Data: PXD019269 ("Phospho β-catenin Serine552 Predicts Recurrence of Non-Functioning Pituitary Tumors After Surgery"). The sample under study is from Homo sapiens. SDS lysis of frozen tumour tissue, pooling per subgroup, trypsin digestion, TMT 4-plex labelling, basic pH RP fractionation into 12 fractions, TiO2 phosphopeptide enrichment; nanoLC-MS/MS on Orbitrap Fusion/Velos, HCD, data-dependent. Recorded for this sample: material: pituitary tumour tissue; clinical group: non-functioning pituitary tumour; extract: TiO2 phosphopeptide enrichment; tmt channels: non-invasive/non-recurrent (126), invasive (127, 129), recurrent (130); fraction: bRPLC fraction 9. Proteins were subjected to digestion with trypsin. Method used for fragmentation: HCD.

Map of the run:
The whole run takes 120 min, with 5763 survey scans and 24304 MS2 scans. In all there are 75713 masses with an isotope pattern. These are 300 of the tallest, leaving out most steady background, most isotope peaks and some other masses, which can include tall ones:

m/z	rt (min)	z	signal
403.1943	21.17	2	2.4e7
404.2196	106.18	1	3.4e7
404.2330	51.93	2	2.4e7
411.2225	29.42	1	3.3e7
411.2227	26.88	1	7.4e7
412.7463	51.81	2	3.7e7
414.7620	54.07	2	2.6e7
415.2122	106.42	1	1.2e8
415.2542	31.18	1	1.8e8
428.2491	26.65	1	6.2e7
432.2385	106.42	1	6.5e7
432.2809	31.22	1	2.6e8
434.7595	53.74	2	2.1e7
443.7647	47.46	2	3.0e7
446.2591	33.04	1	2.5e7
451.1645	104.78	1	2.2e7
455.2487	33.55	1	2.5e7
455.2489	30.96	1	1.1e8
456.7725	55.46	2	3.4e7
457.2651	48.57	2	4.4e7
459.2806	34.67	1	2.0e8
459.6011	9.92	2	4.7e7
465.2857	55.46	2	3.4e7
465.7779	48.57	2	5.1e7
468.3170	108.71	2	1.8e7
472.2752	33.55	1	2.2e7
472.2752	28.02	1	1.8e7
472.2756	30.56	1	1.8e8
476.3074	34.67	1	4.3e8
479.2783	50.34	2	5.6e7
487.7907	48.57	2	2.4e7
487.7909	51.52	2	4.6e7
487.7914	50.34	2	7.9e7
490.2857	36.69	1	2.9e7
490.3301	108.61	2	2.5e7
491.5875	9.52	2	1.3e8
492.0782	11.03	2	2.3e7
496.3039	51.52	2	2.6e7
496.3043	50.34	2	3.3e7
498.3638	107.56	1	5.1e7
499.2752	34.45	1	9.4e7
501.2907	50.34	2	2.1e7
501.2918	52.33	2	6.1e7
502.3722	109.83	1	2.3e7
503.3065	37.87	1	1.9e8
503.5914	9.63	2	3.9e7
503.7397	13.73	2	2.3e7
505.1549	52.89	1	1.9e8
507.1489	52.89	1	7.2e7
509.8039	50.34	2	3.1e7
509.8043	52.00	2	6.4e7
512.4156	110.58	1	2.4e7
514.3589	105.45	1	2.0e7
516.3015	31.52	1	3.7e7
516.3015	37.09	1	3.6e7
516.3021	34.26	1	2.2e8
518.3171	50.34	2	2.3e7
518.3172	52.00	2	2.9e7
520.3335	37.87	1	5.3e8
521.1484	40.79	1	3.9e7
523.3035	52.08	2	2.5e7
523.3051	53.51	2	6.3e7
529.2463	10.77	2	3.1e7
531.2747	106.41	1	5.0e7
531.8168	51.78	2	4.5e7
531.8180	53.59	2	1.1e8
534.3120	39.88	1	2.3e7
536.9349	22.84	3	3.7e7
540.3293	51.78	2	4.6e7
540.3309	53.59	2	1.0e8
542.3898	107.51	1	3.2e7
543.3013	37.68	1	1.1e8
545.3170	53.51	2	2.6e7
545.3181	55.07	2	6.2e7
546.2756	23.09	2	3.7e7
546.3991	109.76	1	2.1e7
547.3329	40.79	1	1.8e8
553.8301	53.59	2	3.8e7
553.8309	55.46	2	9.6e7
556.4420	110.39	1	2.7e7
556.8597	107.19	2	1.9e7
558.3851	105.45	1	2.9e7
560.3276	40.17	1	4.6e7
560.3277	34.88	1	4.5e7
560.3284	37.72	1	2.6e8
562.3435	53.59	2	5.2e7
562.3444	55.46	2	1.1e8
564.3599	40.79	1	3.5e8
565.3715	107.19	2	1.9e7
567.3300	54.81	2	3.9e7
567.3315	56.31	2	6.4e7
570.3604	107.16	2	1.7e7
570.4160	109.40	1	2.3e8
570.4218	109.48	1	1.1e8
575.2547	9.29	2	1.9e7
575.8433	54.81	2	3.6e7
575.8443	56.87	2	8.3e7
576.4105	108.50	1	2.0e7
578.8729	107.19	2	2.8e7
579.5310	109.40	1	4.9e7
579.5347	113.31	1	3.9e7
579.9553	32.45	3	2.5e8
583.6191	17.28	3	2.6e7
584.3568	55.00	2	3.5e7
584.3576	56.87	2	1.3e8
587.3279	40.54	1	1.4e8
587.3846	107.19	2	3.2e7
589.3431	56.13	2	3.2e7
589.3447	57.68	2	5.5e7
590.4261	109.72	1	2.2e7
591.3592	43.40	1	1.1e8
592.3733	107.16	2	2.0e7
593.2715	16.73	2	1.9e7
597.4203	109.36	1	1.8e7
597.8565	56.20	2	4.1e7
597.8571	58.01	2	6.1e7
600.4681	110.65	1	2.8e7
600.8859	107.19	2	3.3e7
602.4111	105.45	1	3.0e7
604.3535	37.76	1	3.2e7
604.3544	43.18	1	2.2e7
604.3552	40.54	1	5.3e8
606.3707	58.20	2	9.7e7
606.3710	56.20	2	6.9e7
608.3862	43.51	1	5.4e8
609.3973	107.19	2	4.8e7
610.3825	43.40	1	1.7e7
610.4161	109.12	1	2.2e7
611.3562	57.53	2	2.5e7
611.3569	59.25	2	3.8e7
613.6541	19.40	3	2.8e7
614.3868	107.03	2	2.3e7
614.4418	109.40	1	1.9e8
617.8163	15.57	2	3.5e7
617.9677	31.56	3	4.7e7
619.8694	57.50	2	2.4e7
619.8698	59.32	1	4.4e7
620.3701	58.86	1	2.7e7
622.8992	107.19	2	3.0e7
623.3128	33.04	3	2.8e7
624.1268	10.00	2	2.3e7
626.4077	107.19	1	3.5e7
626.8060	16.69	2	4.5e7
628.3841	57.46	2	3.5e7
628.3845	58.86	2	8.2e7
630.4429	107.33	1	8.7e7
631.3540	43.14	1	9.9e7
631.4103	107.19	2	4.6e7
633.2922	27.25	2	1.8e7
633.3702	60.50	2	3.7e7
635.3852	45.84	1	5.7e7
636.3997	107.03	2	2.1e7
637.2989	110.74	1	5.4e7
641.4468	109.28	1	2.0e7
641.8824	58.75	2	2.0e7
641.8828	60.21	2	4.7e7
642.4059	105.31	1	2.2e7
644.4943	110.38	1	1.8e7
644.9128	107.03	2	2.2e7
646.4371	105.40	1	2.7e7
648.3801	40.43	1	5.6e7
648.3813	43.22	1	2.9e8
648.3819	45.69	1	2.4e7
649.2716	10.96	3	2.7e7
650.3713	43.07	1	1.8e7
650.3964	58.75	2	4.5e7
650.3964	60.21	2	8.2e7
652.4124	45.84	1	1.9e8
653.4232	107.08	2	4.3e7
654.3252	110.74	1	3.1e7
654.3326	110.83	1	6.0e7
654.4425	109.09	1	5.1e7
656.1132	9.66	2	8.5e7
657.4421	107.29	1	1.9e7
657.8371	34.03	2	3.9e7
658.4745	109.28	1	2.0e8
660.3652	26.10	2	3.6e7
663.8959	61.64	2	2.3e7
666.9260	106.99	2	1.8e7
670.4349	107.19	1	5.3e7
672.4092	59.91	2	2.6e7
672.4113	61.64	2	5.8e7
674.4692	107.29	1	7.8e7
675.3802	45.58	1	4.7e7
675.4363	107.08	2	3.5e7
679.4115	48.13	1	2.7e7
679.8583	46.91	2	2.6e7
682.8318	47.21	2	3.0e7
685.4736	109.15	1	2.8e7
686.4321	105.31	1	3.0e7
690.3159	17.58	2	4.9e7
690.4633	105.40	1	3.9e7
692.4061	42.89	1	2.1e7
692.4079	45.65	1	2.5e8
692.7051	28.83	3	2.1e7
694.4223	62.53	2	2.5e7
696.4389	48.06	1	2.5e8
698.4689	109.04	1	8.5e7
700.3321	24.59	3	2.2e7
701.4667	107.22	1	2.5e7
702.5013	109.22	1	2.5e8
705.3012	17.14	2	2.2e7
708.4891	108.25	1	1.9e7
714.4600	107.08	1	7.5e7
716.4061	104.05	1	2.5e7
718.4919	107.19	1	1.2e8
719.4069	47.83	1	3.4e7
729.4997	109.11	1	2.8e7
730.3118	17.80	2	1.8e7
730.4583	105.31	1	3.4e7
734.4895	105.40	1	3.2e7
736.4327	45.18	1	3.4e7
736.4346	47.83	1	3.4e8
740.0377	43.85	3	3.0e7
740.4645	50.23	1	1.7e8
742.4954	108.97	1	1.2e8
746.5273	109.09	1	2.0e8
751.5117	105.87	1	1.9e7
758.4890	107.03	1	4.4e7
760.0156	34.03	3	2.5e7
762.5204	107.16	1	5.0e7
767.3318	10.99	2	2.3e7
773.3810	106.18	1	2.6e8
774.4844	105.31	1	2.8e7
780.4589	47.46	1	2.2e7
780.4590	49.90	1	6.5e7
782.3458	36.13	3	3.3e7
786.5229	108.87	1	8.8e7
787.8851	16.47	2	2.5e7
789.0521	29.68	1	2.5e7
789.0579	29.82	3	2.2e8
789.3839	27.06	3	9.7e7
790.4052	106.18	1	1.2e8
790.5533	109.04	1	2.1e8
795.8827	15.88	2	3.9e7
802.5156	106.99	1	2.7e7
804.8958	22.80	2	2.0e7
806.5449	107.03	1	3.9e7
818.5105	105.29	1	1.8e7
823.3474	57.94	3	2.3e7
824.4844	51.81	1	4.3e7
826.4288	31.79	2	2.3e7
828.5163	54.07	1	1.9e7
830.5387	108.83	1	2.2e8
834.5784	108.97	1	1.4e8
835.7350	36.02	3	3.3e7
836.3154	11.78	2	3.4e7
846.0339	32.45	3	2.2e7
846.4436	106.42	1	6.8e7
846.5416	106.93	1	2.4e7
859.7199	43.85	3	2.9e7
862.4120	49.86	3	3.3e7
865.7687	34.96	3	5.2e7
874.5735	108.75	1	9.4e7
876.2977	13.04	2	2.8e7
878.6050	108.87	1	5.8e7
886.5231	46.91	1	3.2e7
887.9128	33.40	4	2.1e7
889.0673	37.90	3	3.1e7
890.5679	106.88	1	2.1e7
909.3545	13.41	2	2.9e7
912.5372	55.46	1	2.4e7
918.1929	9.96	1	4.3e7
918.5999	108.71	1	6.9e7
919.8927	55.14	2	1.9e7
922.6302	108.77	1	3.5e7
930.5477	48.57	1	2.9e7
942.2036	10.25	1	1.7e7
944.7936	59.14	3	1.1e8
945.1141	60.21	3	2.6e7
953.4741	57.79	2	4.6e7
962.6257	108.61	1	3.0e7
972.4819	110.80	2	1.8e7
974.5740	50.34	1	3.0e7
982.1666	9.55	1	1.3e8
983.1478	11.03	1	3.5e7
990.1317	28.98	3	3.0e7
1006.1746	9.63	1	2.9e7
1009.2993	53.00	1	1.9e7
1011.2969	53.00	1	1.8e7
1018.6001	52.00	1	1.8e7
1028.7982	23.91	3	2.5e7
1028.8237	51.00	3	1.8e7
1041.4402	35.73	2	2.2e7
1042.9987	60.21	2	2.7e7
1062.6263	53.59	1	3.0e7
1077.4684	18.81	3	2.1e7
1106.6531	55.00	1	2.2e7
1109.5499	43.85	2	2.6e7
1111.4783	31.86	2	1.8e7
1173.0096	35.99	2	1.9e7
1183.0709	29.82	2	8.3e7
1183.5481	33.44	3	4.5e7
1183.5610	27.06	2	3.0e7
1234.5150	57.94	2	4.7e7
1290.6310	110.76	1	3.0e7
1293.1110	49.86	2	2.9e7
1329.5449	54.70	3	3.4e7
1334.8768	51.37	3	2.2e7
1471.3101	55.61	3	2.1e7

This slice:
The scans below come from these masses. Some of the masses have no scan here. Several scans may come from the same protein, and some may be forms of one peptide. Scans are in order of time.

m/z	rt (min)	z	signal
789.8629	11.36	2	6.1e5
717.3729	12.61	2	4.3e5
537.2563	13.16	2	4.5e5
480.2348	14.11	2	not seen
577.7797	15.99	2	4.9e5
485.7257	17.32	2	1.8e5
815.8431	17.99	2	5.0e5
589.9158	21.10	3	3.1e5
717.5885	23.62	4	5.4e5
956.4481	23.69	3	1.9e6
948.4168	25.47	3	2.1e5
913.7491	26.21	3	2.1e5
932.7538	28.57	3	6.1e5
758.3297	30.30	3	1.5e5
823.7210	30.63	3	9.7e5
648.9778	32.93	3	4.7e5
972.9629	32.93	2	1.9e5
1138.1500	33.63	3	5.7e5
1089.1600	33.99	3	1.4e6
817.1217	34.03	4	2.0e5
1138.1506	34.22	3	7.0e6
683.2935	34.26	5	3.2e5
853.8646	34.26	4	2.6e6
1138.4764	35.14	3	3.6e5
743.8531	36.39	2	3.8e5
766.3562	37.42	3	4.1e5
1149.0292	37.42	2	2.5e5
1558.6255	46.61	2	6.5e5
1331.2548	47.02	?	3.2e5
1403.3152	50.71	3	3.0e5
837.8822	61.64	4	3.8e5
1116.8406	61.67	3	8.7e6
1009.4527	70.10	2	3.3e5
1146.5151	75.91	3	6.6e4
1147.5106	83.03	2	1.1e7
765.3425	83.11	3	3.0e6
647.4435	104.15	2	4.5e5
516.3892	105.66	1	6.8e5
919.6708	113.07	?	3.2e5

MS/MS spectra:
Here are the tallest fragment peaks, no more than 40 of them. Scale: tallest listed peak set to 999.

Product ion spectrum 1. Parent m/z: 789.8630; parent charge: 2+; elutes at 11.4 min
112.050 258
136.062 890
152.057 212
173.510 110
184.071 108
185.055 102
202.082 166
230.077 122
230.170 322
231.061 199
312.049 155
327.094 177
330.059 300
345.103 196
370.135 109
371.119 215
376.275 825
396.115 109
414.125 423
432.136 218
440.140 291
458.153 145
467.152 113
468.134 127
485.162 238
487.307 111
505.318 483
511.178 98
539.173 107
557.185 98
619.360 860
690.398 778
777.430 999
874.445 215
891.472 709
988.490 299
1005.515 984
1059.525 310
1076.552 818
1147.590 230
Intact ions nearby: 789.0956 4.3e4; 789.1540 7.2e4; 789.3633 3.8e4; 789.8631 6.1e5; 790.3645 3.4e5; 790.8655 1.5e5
Peak annotations:
y5: 777.430
y7: 1005.515
y3: 619.360
y1: 376.275
y8: 1076.552
y4: 690.398
y6: 891.472
y2: 505.318
b4-H2O: 414.125
intact tag: 230.170
y8-NH3: 1059.525
y7-NH3: 988.490
b5-H2O: 485.162
y9: 1147.590
b4: 432.136
y6-NH3: 874.445
b2: 231.061
b3: 345.103
b3-H2O: 327.094
internal-NS: 202.082
internal-DN: 230.077
y2-H2O: 487.307
internal-NS-H2O: 184.071
b6-NH3: 557.185
Assignment: DDNSAANNSANEK(+229.16) (99%)

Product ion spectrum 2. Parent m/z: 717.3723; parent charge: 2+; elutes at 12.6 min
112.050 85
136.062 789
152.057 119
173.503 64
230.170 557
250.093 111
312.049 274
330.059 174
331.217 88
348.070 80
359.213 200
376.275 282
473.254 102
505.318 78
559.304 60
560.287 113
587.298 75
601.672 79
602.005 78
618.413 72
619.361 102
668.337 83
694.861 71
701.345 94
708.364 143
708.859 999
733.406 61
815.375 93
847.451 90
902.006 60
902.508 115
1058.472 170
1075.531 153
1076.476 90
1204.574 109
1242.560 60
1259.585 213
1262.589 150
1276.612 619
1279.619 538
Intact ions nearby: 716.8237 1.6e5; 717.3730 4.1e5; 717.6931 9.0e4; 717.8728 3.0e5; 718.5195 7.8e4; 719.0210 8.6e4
Peak annotations:
p-NH3^2: 708.859
intact tag: 230.170
y1: 376.275
b1: 359.213
b7: 1058.472
y7: 1075.531
p-H2O^2: 708.364
b2: 473.254
y3: 619.361
b4: 701.345
b5: 815.375
y5: 847.451
a1: 331.217
y2: 505.318
b3: 587.298
y4: 733.406
a3: 559.304
Assignment: (+229.16)-ENNNNNEK(+229.16) (99%)

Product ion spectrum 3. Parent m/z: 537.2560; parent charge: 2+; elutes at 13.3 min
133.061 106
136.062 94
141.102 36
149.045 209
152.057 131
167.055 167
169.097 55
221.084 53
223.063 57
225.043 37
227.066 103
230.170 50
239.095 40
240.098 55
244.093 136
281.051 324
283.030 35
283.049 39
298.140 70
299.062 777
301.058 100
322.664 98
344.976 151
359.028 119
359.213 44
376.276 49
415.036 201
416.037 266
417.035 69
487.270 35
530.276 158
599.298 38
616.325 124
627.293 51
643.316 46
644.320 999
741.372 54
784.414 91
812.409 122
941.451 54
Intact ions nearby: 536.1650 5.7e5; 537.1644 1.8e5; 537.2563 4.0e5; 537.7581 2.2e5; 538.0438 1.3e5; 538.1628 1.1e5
Peak annotations:
b4: 644.320
b3: 530.276
y2-H2O: 244.093
a4: 616.325
b6: 812.409
y1: 133.061
a6: 784.414
internal-PAE: 298.140
b5: 741.372
b7: 941.451
b4-NH3: 627.293
intact tag: 230.170
b1: 359.213
Assignment: (+229.16)-EGNNPAEN (99%)

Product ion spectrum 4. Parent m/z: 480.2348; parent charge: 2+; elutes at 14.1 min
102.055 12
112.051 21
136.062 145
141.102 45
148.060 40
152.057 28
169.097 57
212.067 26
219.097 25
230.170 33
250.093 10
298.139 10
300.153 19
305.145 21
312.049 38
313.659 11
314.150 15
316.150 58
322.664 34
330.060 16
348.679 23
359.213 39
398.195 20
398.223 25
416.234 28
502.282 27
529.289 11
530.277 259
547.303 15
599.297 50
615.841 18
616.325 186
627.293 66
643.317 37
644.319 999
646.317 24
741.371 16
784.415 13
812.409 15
Compared with scan 3, this peptide measures about 114.04 Da lighter. The peaks in common include scan 3's b1, b3, b4, b5 and b6.
Peak annotations:
b4: 644.319
b3: 530.277
a4: 616.325
b4-NH3: 627.293
y3: 316.150
internal-PA: 169.097
internal-PA-CO: 141.102
y1: 148.060
b1: 359.213
intact tag: 230.170
b2: 416.234
a3: 502.282
b2-H2O: 398.223
y2: 219.097
b5: 741.371
b6: 812.409
a6: 784.415
imm. E: 102.055
y3-H2O: 298.139
Assignment: (+229.16)-EGNNPAE (99%)

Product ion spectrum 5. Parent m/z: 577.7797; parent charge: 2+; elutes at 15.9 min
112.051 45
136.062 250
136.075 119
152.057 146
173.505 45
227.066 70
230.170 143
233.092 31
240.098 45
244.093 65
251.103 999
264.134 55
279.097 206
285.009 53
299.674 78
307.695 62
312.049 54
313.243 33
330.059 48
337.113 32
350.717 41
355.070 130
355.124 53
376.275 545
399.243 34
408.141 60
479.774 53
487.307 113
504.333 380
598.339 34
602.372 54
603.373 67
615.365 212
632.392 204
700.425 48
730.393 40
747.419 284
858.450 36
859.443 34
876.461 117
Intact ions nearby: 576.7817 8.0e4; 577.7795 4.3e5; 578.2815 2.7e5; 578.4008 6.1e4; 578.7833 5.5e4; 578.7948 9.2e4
Peak annotations:
a2: 251.103
y1: 376.275
y2: 504.333
y4: 747.419
y3-NH3: 615.365
b2: 279.097
y3: 632.392
intact tag: 230.170
imm. Y: 136.075
y5: 876.461
y2-NH3: 487.307
internal-DQ: 244.093
b3: 408.141
y4-NH3: 730.393
y5-H2O: 858.450
y5-NH3: 859.443
Assignment: DYEDQQK(+229.16) (99%)

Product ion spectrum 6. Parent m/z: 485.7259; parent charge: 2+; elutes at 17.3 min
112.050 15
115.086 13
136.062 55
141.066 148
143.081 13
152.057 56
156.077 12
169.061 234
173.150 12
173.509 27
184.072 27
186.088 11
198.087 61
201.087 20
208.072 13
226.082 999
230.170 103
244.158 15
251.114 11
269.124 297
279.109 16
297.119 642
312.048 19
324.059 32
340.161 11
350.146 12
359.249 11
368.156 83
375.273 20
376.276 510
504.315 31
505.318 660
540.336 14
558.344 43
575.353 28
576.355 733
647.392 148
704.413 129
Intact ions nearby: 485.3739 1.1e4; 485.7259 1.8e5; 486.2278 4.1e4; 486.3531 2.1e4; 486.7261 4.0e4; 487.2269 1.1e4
Peak annotations:
b3-H3PO4: 226.082
y3: 576.355
y2: 505.318
b4-H3PO4: 297.119
y1: 376.276
b2-H3PO4: 169.061
y4: 647.392
y5: 704.413
intact tag: 230.170
b5-H3PO4: 368.156
y3-H2O: 558.344
b3: 324.059
internal-AE: 201.087
internal-AA: 143.081
internal-AA-CO: 115.086
internal-GGA: 186.088
y1-NH3: 359.249
Assignment: (+42.01)-S(+79.97)GGAAEK(+229.16) (99%)

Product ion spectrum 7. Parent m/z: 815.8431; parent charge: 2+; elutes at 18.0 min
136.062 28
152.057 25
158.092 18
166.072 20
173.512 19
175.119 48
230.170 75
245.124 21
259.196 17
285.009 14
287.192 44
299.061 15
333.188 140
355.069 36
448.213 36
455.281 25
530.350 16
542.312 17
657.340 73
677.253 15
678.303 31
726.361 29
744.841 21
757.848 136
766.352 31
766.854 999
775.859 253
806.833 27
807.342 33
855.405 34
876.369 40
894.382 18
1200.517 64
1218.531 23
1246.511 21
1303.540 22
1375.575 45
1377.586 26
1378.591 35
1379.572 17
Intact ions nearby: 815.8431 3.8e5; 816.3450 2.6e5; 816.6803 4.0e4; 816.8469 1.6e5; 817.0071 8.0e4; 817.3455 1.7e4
Peak annotations:
p-H3PO4^2: 766.854
y3: 333.188
intact tag: 230.170
b5: 657.340
b10-H3PO4: 1200.517
y1: 175.119
b1: 287.192
y8-H3PO4: 876.369
y4: 448.213
b7-H3PO4: 855.405
y7: 807.342
y6: 678.303
b6-H3PO4: 726.361
p-H2O^2: 806.833
b3: 455.281
y12-H3PO4: 1246.511
y2-NH3: 245.124
y1-NH3: 158.092
b4: 542.312
a1: 259.196
Assignment: (+229.16)-GPASDS(+79.97)ETEDASR (99%)

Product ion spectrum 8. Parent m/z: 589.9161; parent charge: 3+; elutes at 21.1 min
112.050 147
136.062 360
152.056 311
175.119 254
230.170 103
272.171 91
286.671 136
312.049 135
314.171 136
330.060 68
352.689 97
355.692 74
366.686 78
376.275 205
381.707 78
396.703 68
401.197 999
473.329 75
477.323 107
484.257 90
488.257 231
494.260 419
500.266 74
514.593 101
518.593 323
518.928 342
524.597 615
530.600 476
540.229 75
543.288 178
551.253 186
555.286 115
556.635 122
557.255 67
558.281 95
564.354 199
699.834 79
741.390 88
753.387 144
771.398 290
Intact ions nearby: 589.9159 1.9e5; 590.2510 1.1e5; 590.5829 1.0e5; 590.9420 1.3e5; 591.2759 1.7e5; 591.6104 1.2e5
Peak annotations:
b5-H3PO4^2: 401.197
y7-H3PO4: 771.398
y1: 175.119
b3^2: 286.671
intact tag: 230.170
b4^2: 366.686
b7-H3PO4^2: 540.229
p-H3PO4^3: 557.255
Assignment: (+229.16)-GREC(+57.02)S(+79.97)PT(+79.97)SSLER (45%) or (+229.16)-GREC(+57.02)S(+79.97)PTSS(+79.97)LER (25%) or (+229.16)-GREC(+57.02)S(+79.97)PTS(+79.97)SLER (20%)
The doubt is over which residue is modified.

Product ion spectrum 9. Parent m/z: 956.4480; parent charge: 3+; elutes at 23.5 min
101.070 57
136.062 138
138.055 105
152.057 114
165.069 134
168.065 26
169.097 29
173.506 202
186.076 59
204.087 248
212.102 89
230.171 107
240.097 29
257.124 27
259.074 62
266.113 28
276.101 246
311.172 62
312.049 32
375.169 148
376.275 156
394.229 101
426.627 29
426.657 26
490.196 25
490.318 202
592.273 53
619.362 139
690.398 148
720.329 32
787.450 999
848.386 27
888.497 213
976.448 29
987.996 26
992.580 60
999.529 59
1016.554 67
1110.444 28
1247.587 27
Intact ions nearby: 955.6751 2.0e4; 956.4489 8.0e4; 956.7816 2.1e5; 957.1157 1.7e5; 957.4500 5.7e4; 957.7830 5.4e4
Peak annotations:
y5: 787.450
b2: 276.101
y6: 888.497
y2: 490.318
y1: 376.275
y4: 690.398
b3: 375.169
y3: 619.362
intact tag: 230.171
y5^2: 394.229
b2-CH4SO: 212.102
y7: 1016.554
b2-NH3: 259.074
b3-CH4SO: 311.172
y7-NH3: 999.529
imm. Q: 101.070
internal-PHVEE: 592.273
internal-PHVEEQ: 720.329
internal-PA: 169.097
b9: 1110.444
internal-QQ: 257.124
y15-NH3^2: 987.996
b4: 490.196
Assignment: M(+15.99)QVDQEEPHVEEQQQQTPAENK(+229.16) (99%)

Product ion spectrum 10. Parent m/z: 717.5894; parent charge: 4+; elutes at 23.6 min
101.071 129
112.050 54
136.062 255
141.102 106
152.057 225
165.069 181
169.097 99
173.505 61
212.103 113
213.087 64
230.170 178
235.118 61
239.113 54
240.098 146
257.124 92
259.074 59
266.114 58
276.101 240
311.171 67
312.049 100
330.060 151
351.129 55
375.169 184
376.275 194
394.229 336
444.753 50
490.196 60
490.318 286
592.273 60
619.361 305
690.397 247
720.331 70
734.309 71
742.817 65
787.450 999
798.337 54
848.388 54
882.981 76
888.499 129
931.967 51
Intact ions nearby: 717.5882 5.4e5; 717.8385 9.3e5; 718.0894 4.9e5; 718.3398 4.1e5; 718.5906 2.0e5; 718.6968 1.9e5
The same neutral mass as scan 9, in a different charge state and at about the same time. Shared peaks include scan 9's b4, y1, y2, y3, y4, y5, y5^2 and y6.
Peak annotations:
y5: 787.450
y5^2: 394.229
y3: 619.361
y2: 490.318
y4: 690.397
b2: 276.101
y1: 376.275
b3: 375.169
intact tag: 230.170
y6: 888.499
imm. Q: 101.071
b2-CH4SO: 212.103
internal-PA-CO: 141.102
internal-PA: 169.097
internal-QQ: 257.124
b12^2: 734.309
internal-PHVEEQ: 720.331
b3-CH4SO: 311.171
internal-PH: 235.118
internal-PHVEE: 592.273
b4: 490.196
b2-NH3: 259.074
b13^2: 798.337
y6^2: 444.753
Assignment: M(+15.99)QVDQEEPHVEEQQQQTPAENK(+229.16) (99%)

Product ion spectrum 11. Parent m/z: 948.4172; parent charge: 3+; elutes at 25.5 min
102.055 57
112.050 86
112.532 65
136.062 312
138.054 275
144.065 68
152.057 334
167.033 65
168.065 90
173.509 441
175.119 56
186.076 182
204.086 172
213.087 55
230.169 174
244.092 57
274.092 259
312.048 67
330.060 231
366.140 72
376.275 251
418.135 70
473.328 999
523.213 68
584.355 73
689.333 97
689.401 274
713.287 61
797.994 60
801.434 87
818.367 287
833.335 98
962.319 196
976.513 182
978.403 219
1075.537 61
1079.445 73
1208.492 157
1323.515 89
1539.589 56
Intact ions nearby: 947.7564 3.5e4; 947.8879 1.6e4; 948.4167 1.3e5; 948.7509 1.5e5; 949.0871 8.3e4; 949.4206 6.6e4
Peak annotations:
y2: 473.328
b5: 818.367
y4: 689.401
y1: 376.275
b6: 978.403
y7: 976.513
intact tag: 230.169
b8: 1208.492
b4: 689.333
b9: 1323.515
b7: 1079.445
y3-H2O: 584.355
internal-DQ: 244.092
imm. E: 102.055
b11: 1539.589
Assignment: (+229.16)-NESEEC(+57.02)TEDTDQAEGTESEPK(+229.16) (99%)

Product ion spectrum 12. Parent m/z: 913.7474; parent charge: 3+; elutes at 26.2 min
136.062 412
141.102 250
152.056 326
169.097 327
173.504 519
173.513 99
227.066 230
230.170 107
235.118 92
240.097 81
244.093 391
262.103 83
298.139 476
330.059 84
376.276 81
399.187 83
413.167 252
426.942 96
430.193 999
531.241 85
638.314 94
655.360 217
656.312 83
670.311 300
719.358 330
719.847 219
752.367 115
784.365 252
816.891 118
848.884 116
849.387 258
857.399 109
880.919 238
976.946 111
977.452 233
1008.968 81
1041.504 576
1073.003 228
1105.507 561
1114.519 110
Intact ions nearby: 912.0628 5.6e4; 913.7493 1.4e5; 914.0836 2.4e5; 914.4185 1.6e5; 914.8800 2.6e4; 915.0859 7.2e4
Peak annotations:
y4: 430.193
b7-CH4SO: 1041.504
b7: 1105.507
internal-PAE: 298.139
y2-H2O: 244.093
b4: 719.358
b9^2: 670.311
y4-NH3: 413.167
b11^2: 784.365
b14^2 13C: 977.452
b10^2: 719.847
b4-CH4SO: 655.360
b12^2: 848.884
b14^2: 976.946
intact tag: 230.170
y5: 531.241
internal-TPAE: 399.187
y2: 262.103
Assignment: (+229.16)-M(+15.99)QVDQEEPHVEEQQQQTPAEN (99%)

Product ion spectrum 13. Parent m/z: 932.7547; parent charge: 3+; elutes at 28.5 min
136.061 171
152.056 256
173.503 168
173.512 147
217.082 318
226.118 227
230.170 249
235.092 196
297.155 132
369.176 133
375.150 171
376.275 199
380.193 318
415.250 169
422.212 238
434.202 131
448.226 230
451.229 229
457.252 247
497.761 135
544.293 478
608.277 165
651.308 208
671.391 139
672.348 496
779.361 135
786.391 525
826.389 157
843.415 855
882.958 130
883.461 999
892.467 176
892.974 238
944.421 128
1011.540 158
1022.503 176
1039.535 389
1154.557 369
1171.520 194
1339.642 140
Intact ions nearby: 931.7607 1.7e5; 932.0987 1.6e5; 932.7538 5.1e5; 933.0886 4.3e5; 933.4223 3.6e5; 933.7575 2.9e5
Peak annotations:
b6: 843.415
b5: 786.391
b4: 672.348
b3: 544.293
b8: 1039.535
b9: 1154.557
y2-H2O: 217.082
internal-PGPQ: 380.193
intact tag: 230.170
internal-PGPQA: 451.229
internal-PQ: 226.118
y2: 235.092
y12: 1171.520
b8-NH3: 1022.503
y4-H2O: 375.150
b2: 415.250
a8: 1011.540
b6-NH3: 826.389
b11: 1339.642
internal-GPVD: 369.176
internal-PQA: 297.155
Assignment: (+229.16)-NAEQNGPVDGQGDNPGPQAAEQGTDT (90%)

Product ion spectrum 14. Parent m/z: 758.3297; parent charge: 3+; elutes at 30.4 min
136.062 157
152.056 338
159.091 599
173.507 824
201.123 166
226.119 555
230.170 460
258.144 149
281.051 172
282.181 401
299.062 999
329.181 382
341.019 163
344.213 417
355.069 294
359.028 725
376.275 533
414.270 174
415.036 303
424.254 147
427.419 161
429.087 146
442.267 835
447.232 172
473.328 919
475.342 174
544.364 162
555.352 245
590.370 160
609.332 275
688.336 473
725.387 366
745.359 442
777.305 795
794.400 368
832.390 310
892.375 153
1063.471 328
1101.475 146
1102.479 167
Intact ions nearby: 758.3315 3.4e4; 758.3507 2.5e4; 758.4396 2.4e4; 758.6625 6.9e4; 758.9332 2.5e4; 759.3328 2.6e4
Peak annotations:
imm. W: 159.091
y7: 688.336
intact tag: 230.170
y8: 745.359
b1: 344.213
y12: 1063.471
y9: 832.390
y4: 447.232
b7-H2O: 892.375
Assignment: (+229.16)-NPSS(+79.97)AGSWNSGSSGPGSTGNR (50%) or (+229.16)-NPS(+79.97)SAGSWNSGSSGPGSTGNR (40%)
The doubt is over which residue is modified.

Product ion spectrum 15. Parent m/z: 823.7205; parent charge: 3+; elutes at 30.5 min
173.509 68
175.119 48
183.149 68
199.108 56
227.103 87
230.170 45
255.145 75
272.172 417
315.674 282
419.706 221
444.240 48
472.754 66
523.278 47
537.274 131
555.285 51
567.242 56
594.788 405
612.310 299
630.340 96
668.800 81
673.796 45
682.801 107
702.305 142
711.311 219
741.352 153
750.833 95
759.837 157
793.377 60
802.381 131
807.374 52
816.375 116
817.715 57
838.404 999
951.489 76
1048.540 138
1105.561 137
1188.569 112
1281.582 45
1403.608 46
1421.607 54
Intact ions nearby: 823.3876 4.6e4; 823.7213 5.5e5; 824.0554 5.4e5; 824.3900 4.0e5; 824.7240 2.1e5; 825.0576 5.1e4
Peak annotations: nothing assigned
Assignment: unknown

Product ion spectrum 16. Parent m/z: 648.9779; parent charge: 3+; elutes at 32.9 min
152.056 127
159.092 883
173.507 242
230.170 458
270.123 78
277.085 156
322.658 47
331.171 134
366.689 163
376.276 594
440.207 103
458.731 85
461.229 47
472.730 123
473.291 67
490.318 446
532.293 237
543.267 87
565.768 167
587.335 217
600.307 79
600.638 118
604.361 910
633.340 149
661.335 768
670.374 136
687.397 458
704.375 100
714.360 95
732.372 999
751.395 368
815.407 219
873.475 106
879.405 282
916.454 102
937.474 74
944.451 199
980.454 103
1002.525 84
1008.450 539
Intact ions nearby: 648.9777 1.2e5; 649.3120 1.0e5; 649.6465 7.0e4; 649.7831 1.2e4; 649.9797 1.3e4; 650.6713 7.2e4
Peak annotations:
b5: 732.372
y3: 604.361
imm. W: 159.092
b4: 661.335
y1: 376.276
b7: 1008.450
y4-CH4SO: 687.397
intact tag: 230.170
y2: 490.318
y4: 751.395
b6: 879.405
b3: 532.293
b6-CH4SO: 815.407
y3-NH3: 587.335
b7-CH4SO: 944.451
internal-M(+15.99)E: 277.085
a4: 633.340
y5-CH4SO: 873.475
a7: 980.454
a5: 704.375
b5-H2O: 714.360
y6-CH4SO: 1002.525
y5: 937.474
y2-NH3: 473.291
Assignment: (+229.16)-STNEAM(+15.99)EWM(+15.99)NNK(+229.16) (99%)

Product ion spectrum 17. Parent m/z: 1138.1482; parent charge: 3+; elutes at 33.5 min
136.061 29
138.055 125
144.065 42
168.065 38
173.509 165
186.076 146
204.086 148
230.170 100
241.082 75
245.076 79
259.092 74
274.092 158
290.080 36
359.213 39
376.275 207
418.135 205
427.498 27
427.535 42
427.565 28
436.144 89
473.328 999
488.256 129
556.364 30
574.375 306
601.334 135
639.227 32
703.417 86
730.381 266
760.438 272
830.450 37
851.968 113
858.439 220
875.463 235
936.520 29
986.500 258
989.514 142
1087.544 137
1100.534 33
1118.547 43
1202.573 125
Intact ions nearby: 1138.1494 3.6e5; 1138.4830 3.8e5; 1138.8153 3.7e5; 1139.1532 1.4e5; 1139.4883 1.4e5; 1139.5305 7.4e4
Peak annotations:
y2: 473.328
y3: 574.375
y5: 760.438
b4: 730.381
b6: 986.500
y6: 875.463
b5: 858.439
y1: 376.275
y7: 989.514
b7: 1087.544
b3: 601.334
b2: 488.256
b8: 1202.573
intact tag: 230.170
y4: 703.417
internal-ED: 245.076
internal-EE-H2O: 241.082
internal-EE: 259.092
y8: 1118.547
b1: 359.213
a5: 830.450
internal-C(+57.02)E: 290.080
y8-H2O: 1100.534
y3-H2O: 556.364
Assignment: (+229.16)-EELEQQTDGDC(+57.02)EEDEEEENDGETPK(+229.16) (99%)

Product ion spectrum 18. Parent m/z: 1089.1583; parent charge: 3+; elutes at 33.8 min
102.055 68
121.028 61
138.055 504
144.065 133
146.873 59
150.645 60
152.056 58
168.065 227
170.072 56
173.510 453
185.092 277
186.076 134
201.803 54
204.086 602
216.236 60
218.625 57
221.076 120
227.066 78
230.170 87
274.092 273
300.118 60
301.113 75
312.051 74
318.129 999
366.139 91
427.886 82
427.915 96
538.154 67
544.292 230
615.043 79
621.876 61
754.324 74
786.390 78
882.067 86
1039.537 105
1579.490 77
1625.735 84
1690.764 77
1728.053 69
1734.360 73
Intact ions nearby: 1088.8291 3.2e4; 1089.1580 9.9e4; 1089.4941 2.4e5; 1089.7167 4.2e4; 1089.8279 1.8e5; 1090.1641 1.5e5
Relative to scan 13, this peptide measures about 469.21 Da heavier. Shared peaks include that scan's b3, b5 and b8.
Peak annotations:
y3: 318.129
b3: 544.292
y2: 221.076
b8: 1039.537
intact tag: 230.170
b14: 1625.735
b5: 786.390
internal-DGQ: 301.113
imm. E: 102.055
y3-H2O: 300.118
Assignment: (+229.16)-NAEQNGPVDGQGDNPGPQAAEQGTDTAVPSD (60%)

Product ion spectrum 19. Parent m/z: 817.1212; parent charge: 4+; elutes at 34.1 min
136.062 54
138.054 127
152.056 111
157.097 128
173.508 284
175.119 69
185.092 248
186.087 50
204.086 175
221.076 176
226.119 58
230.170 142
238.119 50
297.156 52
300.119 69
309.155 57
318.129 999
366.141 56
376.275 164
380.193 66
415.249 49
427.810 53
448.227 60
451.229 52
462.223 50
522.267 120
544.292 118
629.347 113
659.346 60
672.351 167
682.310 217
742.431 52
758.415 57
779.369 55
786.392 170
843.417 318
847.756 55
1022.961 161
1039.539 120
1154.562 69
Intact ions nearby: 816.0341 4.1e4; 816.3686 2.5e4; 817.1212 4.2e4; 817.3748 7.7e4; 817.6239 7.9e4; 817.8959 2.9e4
Relative to scan 13, this peptide measures about 469.21 Da heavier. Recurring here: that scan's b2, b3, b4, b5, b6, b8 and b9.
Peak annotations:
y3: 318.129
b6: 843.417
internal-PS: 185.092
y2: 221.076
b5: 786.392
b4: 672.351
intact tag: 230.170
internal-PS-CO: 157.097
internal-PGPQAA: 522.267
b8: 1039.539
b3: 544.292
b9: 1154.562
y3-H2O: 300.119
internal-PGPQ: 380.193
internal-PQ: 226.119
internal-PQA: 297.156
internal-PGPQA: 451.229
internal-GQ: 186.087
b2: 415.249
Assignment: (+229.16)-NAEQNGPVDGQGDNPGPQAAEQGTDTAVPSD (90%)

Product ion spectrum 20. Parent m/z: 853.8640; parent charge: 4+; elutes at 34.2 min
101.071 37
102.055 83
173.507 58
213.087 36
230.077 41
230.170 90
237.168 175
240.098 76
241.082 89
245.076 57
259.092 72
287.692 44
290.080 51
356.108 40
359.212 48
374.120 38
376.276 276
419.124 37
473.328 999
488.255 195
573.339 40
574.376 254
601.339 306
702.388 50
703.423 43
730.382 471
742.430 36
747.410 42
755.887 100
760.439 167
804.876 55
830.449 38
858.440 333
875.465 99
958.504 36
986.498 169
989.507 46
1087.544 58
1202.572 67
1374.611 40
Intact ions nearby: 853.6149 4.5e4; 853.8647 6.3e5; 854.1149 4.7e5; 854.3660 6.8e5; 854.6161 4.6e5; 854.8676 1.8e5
The same neutral mass as scan 17, in a different charge state. Recurring here: scan 17's b8, y1, y2, y3, y4, y5, y6 and y7.
Peak annotations:
y2: 473.328
b4: 730.382
b5: 858.440
b3: 601.339
y1: 376.276
y3: 574.376
b2: 488.255
y2^2: 237.168
b6: 986.498
y5: 760.439
y6: 875.465
intact tag: 230.170
internal-EE-H2O: 241.082
imm. E: 102.055
internal-EE: 259.092
b8: 1202.572
b7: 1087.544
internal-ED: 245.076
internal-C(+57.02)E: 290.080
a4: 702.388
b1: 359.212
y7: 989.507
y3^2: 287.692
y4: 703.423
internal-ND: 230.077
a3: 573.339
b10: 1374.611
internal-EED-H2O: 356.108
a5: 830.449
internal-EED: 374.120
imm. Q: 101.071
internal-C(+57.02)EE: 419.124
y5-H2O: 742.430
a6: 958.504
Assignment: (+229.16)-EELEQQTDGDC(+57.02)EEDEEEENDGETPK(+229.16) (99%)

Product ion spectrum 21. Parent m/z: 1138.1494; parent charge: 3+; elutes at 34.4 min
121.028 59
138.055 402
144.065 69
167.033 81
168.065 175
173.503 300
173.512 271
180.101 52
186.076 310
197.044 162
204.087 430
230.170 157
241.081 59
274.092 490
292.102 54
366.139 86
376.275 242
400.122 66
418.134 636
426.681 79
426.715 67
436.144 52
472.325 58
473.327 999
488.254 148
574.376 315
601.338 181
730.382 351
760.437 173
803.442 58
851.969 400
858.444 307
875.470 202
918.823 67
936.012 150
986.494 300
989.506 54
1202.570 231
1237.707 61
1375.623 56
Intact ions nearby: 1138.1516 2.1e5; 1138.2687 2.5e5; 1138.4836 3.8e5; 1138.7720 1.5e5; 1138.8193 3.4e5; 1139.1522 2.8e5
Same neutral mass as scan 20, in a different charge state and at about the same time. The peaks in common include that scan's b6, b8, y1, y2, y3, y5, y6 and y7.
Peak annotations:
y2: 473.327
b4: 730.382
y3: 574.376
b5: 858.444
b6: 986.494
y1: 376.275
b8: 1202.570
y6: 875.470
b3: 601.338
y5: 760.437
intact tag: 230.170
b2: 488.254
y7: 989.506
Assignment: (+229.16)-EELEQQTDGDC(+57.02)EEDEEEENDGETPK(+229.16) (99%)

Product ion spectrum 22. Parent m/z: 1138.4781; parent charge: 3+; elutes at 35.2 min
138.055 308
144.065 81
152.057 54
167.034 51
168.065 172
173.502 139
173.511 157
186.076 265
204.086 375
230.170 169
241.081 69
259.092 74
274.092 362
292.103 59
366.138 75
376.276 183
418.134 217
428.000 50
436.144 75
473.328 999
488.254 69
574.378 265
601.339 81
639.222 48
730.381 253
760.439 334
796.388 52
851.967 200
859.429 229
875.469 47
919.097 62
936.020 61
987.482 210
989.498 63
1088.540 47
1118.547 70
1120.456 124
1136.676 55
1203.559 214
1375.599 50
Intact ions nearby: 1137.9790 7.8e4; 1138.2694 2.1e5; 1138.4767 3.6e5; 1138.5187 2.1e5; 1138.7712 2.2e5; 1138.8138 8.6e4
Against scan 20, the neutral mass is about 0.99 Da heavier. Shared peaks include that scan's b3, b4, y1, y2, y3, y5, y6 and y7. Shifted by that mass: scan 20's b5 to 859.429, b6 to 987.482, b7 to 1088.540, b8 to 1203.559, b10 to 1375.599.
Peak annotations:
y2: 473.328
y5: 760.439
y3: 574.378
b4: 730.381
b5: 859.429
b8: 1203.559
b6: 987.482
y1: 376.276
intact tag: 230.170
b3: 601.339
internal-EQ(+0.98): 259.092
y8: 1118.547
internal-EQ(+0.98)-H2O: 241.081
b2: 488.254
y7: 989.498
b10: 1375.599
b7: 1088.540
y6: 875.469
Assignment: (+229.16)-EELEQ(+0.98)QTDGDC(+57.02)EEDEEEENDGETPK(+229.16) (95%)

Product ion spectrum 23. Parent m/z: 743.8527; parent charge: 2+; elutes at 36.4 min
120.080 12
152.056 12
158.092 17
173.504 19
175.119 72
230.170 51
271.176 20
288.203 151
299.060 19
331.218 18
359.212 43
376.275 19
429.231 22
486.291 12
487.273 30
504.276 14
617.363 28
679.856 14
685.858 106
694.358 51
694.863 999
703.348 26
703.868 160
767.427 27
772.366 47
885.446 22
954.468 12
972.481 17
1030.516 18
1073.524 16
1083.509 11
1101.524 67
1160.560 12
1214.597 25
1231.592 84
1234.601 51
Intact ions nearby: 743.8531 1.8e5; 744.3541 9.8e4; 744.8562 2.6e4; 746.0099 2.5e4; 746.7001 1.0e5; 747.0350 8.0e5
Peak annotations:
p-H3PO4^2: 694.863
y2: 288.203
y1: 175.119
b8-H3PO4: 1101.524
intact tag: 230.170
b5-H3PO4: 772.366
b1: 359.212
b2: 487.273
y5: 617.363
b4: 703.348
b9-H3PO4: 1214.597
b6-H3PO4: 885.446
y2-NH3: 271.176
y9-H3PO4: 1030.516
a1: 331.218
b7-H3PO4: 972.481
y1-NH3: 158.092
y4: 504.276
Assignment: (+229.16)-EQSES(+79.97)LSELR (95%)

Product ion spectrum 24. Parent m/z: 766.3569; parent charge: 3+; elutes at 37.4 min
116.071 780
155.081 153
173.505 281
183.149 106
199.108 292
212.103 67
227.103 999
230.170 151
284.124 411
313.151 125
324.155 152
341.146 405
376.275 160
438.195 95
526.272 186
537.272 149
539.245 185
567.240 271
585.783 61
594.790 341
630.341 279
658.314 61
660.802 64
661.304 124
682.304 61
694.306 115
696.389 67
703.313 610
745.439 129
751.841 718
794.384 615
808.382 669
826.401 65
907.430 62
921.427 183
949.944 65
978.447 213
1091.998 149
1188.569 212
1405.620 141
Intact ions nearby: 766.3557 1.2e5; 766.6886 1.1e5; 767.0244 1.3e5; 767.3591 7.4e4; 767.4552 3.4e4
Peak annotations:
y2-H2O: 227.103
y1: 116.071
b12^2: 751.841
b13^2: 808.382
b11^2: 703.313
internal-PEG: 284.124
internal-PEGG: 341.146
b9^2: 594.790
b3: 630.341
y6-H2O: 567.240
b17^2: 978.447
b9: 1188.569
b15^2: 921.427
internal-GP: 155.081
y3-H2O: 324.155
intact tag: 230.170
b8^2: 537.272
b11: 1405.620
b11-H2O^2: 694.306
y5-H2O: 438.195
internal-GGP: 212.103
b16^2: 949.944
y7: 682.304
b9-H2O^2: 585.783
Assignment: (+229.16)-REDVSAGEDC(+57.02)GPLPEGGPEP (99%)

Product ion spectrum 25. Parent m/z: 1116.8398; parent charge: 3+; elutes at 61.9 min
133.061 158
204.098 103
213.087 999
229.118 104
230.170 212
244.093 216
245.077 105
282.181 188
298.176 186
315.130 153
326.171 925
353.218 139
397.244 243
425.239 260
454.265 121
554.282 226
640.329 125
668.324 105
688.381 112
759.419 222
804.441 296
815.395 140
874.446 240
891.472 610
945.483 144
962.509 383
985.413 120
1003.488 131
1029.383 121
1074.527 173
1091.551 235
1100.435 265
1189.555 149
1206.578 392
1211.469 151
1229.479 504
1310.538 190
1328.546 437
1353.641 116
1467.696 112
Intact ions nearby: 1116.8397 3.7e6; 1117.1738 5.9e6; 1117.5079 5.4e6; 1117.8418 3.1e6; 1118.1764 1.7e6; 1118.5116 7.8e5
Peak annotations:
internal-PD: 213.087
internal-EVP: 326.171
y6: 891.472
b12: 1229.479
b13: 1328.546
y9: 1206.578
y7: 962.509
y5: 804.441
b11: 1100.435
internal-VPDL: 425.239
y6-NH3: 874.446
y8: 1091.551
internal-PDLVE: 554.282
internal-EN: 244.093
intact tag: 230.170
b13-H2O: 1310.538
b3: 282.181
y8-NH3: 1074.527
y1: 133.061
y3-H2O: 315.130
b12-H2O: 1211.469
y9-NH3: 1189.555
y7-NH3: 945.483
b4: 353.218
b7: 640.329
b5: 454.265
b10: 985.413
y10: 1353.641
y11: 1467.696
internal-SK(+229.16)NE: 688.381
internal-ED: 245.077
y10-H2O^2: 668.324
internal-EV: 229.118
y2: 204.098
Assignment: APLATGEDDDDEVPDLVENFDEASK(+229.16)NEAN (99%)

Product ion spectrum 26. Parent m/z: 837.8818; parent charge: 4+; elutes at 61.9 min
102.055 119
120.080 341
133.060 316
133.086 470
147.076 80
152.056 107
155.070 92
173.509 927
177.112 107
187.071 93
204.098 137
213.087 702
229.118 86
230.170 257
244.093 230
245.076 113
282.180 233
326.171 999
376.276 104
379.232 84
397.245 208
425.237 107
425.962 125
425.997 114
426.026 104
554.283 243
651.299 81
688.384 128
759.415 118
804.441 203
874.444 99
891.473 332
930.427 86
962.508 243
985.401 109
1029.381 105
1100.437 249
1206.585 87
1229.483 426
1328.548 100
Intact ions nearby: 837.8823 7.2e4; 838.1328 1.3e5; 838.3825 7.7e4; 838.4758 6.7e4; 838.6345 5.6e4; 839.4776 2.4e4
Same neutral mass as scan 25, in a different charge state and at about the same time. Shared peaks include scan 25's b12, b13, y1, y2, y5, y6, y7 and y9.
Peak annotations:
internal-EVP: 326.171
b12: 1229.483
imm. F: 120.080
y6: 891.473
y1: 133.060
intact tag: 230.170
b11: 1100.437
internal-PDLVE: 554.283
y7: 962.508
b3: 282.180
y5: 804.441
y2: 204.098
internal-SK(+229.16)NE: 688.384
imm. E: 102.055
b10: 985.401
internal-VPDL: 425.237
b13: 1328.548
y6-NH3: 874.444
y2-NH3: 187.071
y9: 1206.585
Assignment: APLATGEDDDDEVPDLVENFDEASK(+229.16)NEAN (90%)

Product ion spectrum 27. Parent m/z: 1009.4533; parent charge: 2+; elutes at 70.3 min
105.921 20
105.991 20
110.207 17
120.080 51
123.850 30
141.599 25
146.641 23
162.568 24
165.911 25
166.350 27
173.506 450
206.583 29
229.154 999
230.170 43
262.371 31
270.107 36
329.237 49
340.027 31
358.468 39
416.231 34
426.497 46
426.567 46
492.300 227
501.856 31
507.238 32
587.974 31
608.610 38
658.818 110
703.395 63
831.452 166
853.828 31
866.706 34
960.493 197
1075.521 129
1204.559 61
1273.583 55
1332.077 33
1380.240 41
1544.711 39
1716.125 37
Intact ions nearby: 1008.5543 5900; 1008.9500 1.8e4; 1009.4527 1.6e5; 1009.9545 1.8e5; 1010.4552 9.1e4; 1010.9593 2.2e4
Peak annotations:
y2: 229.154
b2: 492.300
b7: 960.493
b6: 831.452
b8: 1075.521
b4: 703.395
b9: 1204.559
b10-H3PO4: 1273.583
imm. F: 120.080
b1: 329.237
intact tag: 230.170
b13-H3PO4: 1544.711
Assignment: (+229.16)-VYPNGAEDES(+79.97)AEAFPL (99%)

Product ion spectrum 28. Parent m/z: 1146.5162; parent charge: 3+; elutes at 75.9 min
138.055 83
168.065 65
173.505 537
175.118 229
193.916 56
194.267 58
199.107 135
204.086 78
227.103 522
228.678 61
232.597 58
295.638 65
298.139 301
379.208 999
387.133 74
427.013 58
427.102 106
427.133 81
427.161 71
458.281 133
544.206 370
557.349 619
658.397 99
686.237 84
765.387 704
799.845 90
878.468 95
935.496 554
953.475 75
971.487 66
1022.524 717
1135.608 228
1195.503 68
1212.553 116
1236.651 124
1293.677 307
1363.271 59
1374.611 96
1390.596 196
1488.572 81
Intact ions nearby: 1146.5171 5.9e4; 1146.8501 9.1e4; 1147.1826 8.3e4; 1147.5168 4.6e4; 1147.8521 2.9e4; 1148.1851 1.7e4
Peak annotations:
y3: 379.208
y10: 1022.524
y7: 765.387
b3: 557.349
y9: 935.496
internal-PE: 227.103
internal-PEAMD: 544.206
y13: 1293.677
internal-PEA: 298.139
y1: 175.118
y11: 1135.608
internal-PE-CO: 199.107
b2: 458.281
y12: 1236.651
b4: 658.397
y8: 878.468
b11: 1488.572
internal-C(+57.02)PE: 387.133
b9-H2O: 1195.503
b7-H3PO4: 971.487
Assignment: (+229.16)-EVVTS(+79.97)EDGSDC(+57.02)PEAMDLGTLSGIGTLDGFR (85%)

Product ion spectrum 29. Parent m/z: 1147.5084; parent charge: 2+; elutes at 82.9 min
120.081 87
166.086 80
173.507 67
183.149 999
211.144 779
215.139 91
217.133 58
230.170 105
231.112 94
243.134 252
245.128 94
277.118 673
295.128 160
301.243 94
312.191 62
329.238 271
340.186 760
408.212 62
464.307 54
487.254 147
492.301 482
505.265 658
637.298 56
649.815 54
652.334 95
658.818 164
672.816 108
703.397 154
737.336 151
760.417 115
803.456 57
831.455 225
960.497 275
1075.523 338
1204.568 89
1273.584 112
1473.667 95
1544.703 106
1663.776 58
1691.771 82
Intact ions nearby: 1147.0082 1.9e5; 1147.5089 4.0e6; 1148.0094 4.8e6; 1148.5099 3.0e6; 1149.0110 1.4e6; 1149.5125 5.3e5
Relative to scan 27, this peptide measures about 276.11 Da heavier. Recurring here: that scan's b1, b2, b4, b6, b7, b8 and b9. Moved by the same mass: scan 27's y2 to 505.265 (y4 here).
Peak annotations:
internal-PL-CO: 183.149
internal-PL: 211.144
internal-PLE: 340.186
y2-H2O: 277.118
y4: 505.265
b2: 492.301
b8: 1075.523
b7: 960.497
b1: 329.238
internal-LE: 243.134
b6: 831.455
y2: 295.128
b4: 703.397
y4-H2O: 487.254
b5: 760.417
b10-H3PO4: 1273.584
b13-H3PO4: 1544.703
intact tag: 230.170
b12-H3PO4: 1473.667
y5: 652.334
a1: 301.243
internal-FP: 245.128
internal-LE-CO: 215.139
b9: 1204.568
imm. F: 120.081
b14-H3PO4: 1691.771
y1: 166.086
y3: 408.212
internal-FP-CO: 217.133
a6: 803.456
a2: 464.307
Assignment: (+229.16)-VYPNGAEDES(+79.97)AEAFPLEF (99%)

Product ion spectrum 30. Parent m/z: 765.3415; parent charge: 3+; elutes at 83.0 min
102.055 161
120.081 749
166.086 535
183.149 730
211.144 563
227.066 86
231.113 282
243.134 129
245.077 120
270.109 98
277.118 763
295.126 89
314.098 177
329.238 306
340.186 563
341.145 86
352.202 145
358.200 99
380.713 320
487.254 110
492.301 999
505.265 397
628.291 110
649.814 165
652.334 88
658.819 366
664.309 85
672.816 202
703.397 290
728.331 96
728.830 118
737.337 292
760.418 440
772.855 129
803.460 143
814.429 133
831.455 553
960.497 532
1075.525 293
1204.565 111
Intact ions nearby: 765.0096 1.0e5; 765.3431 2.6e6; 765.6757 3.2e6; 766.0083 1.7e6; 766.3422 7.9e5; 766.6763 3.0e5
The same neutral mass as scan 29, in a different charge state and at about the same time. Recurring here: scan 29's b6, b7, b8, b9, y1, y2, y4 and y5.
Peak annotations:
b2: 492.301
y2-H2O: 277.118
imm. F: 120.081
internal-PL-CO: 183.149
internal-PLE: 340.186
internal-PL: 211.144
b6: 831.455
y1: 166.086
b7: 960.497
b5: 760.418
y4: 505.265
b1: 329.238
b8: 1075.525
b4: 703.397
imm. E: 102.055
a6: 803.460
b6-NH3: 814.429
internal-LE: 243.134
internal-ED: 245.077
b9: 1204.565
y4-H2O: 487.254
y2: 295.126
y5: 652.334
internal-ED-H2O: 227.066
Assignment: (+229.16)-VYPNGAEDES(+79.97)AEAFPLEF (99%)

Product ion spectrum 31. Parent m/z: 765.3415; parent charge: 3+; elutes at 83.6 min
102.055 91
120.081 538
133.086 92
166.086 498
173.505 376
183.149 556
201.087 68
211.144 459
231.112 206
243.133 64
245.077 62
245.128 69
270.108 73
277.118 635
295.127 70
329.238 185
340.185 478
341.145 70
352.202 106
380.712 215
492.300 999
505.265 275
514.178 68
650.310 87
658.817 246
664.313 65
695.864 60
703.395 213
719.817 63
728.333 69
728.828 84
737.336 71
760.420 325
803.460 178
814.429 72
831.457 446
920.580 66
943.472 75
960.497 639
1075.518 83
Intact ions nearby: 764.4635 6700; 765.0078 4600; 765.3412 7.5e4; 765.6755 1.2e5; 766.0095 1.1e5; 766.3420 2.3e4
The same precursor as scan 30. Shared peaks include scan 30's b4, b5, b6, b7, b8, y1, y2 and y4.
Peak annotations:
b2: 492.300
b7: 960.497
y2-H2O: 277.118
internal-PL-CO: 183.149
imm. F: 120.081
y1: 166.086
internal-PLE: 340.185
internal-PL: 211.144
b6: 831.457
b5: 760.420
y4: 505.265
b4: 703.395
b1: 329.238
a6: 803.460
imm. E: 102.055
b8: 1075.518
b7-NH3: 943.472
b6-NH3: 814.429
y2: 295.127
internal-FP: 245.128
internal-AE: 201.087
internal-LE: 243.133
internal-ED: 245.077
Assignment: (+229.16)-VYPNGAEDES(+79.97)AEAFPLEF (99%)

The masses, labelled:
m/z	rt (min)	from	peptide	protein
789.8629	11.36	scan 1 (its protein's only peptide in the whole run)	DDNSAANNSANEK(+229.16)	EIF4G2 (rests on one peptide)
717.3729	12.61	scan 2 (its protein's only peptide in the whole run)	(+229.16)-ENNNNNEK(+229.16)	COIL (rests on one peptide)
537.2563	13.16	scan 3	(+229.16)-EGNNPAEN	HMGN2
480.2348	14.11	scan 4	(+229.16)-EGNNPAE	HMGN2
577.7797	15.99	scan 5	DYEDQQK(+229.16)	FGA
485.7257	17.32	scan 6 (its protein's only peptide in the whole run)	(+42.01)-S(+79.97)GGAAEK(+229.16)	WNK1 (rests on one peptide)
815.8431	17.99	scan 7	(+229.16)-GPASDS(+79.97)ETEDASR	IWS1
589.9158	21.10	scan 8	(+229.16)-GREC(+57.02)S(+79.97)PT(+79.97)SSLER (site uncertain)	PHRF1
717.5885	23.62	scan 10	M(+15.99)QVDQEEPHVEEQQQQTPAENK(+229.16)	HSPA4
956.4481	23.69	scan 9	M(+15.99)QVDQEEPHVEEQQQQTPAENK(+229.16)	HSPA4
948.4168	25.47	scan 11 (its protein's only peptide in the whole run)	(+229.16)-NESEEC(+57.02)TEDTDQAEGTESEPK(+229.16)	ZBTB20 (rests on one peptide)
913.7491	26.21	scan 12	(+229.16)-M(+15.99)QVDQEEPHVEEQQQQTPAEN	HSPA4
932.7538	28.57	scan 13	(+229.16)-NAEQNGPVDGQGDNPGPQAAEQGTDT	HSPA4
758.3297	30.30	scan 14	(+229.16)-NPSS(+79.97)AGSWNSGSSGPGSTGNR (site uncertain)	FGA
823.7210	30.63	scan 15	unknown	-
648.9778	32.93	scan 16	(+229.16)-STNEAM(+15.99)EWM(+15.99)NNK(+229.16)	HSPA4
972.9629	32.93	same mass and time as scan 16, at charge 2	(+229.16)-STNEAM(+15.99)EWM(+15.99)NNK(+229.16)	HSPA4
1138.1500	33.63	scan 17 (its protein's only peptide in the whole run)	(+229.16)-EELEQQTDGDC(+57.02)EEDEEEENDGETPK(+229.16)	SEC62 (rests on one peptide)
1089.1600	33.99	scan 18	(+229.16)-NAEQNGPVDGQGDNPGPQAAEQGTDTAVPSD (uncertain)	HSPA4, if the peptide is right
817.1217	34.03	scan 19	(+229.16)-NAEQNGPVDGQGDNPGPQAAEQGTDTAVPSD	HSPA4
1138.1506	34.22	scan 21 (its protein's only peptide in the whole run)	(+229.16)-EELEQQTDGDC(+57.02)EEDEEEENDGETPK(+229.16)	SEC62 (rests on one peptide)
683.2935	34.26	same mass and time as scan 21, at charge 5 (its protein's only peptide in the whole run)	(+229.16)-EELEQQTDGDC(+57.02)EEDEEEENDGETPK(+229.16)	SEC62 (rests on one peptide)
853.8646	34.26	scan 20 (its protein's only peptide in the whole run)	(+229.16)-EELEQQTDGDC(+57.02)EEDEEEENDGETPK(+229.16)	SEC62 (rests on one peptide)
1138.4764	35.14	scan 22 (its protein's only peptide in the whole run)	(+229.16)-EELEQ(+0.98)QTDGDC(+57.02)EEDEEEENDGETPK(+229.16)	SEC62 (rests on one peptide)
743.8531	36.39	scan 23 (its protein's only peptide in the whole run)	(+229.16)-EQSES(+79.97)LSELR	MTCL3 (rests on one peptide)
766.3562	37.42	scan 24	(+229.16)-REDVSAGEDC(+57.02)GPLPEGGPEP	POMC
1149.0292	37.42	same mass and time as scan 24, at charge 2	(+229.16)-REDVSAGEDC(+57.02)GPLPEGGPEP	POMC
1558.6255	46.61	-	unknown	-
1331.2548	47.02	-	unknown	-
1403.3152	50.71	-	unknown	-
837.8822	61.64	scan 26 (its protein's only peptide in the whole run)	APLATGEDDDDEVPDLVENFDEASK(+229.16)NEAN	BTF3 (rests on one peptide)
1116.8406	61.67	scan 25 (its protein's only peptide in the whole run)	APLATGEDDDDEVPDLVENFDEASK(+229.16)NEAN	BTF3 (rests on one peptide)
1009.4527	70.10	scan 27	(+229.16)-VYPNGAEDES(+79.97)AEAFPL	POMC
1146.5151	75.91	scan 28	(+229.16)-EVVTS(+79.97)EDGSDC(+57.02)PEAMDLGTLSGIGTLDGFR	FGA
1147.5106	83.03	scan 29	(+229.16)-VYPNGAEDES(+79.97)AEAFPLEF	POMC
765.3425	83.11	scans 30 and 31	(+229.16)-VYPNGAEDES(+79.97)AEAFPLEF	POMC
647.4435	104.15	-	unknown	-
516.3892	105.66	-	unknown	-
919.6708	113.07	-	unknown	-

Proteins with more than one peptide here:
- Scans 3 and 4: 2 peptides of Non-histone chromosomal protein HMG-17 (HMGN2, P05204). These scans cover residues 65-72 of its 90 residues.
- Scans 5, 14 and 28: 3 peptides of Fibrinogen alpha chain (FGA, P02671). These scans cover residues 196-202, 288-308 and 481-510 of its 866 residues.
- Scans 9, 10, 12, 13, 16 and 19: 5 peptides of Heat shock 70 kDa protein 4 (HSPA4, P34932). These scans cover residues 522-543, 737-748 and 799-829 of its 840 residues. Scan 18 may belong here too.
- Scans 24, 27, 29, 30 and 31: 3 peptides of Pro-opiomelanocortin (POMC, P01189). These scans cover residues 104-123 and 159-176 of its 267 residues.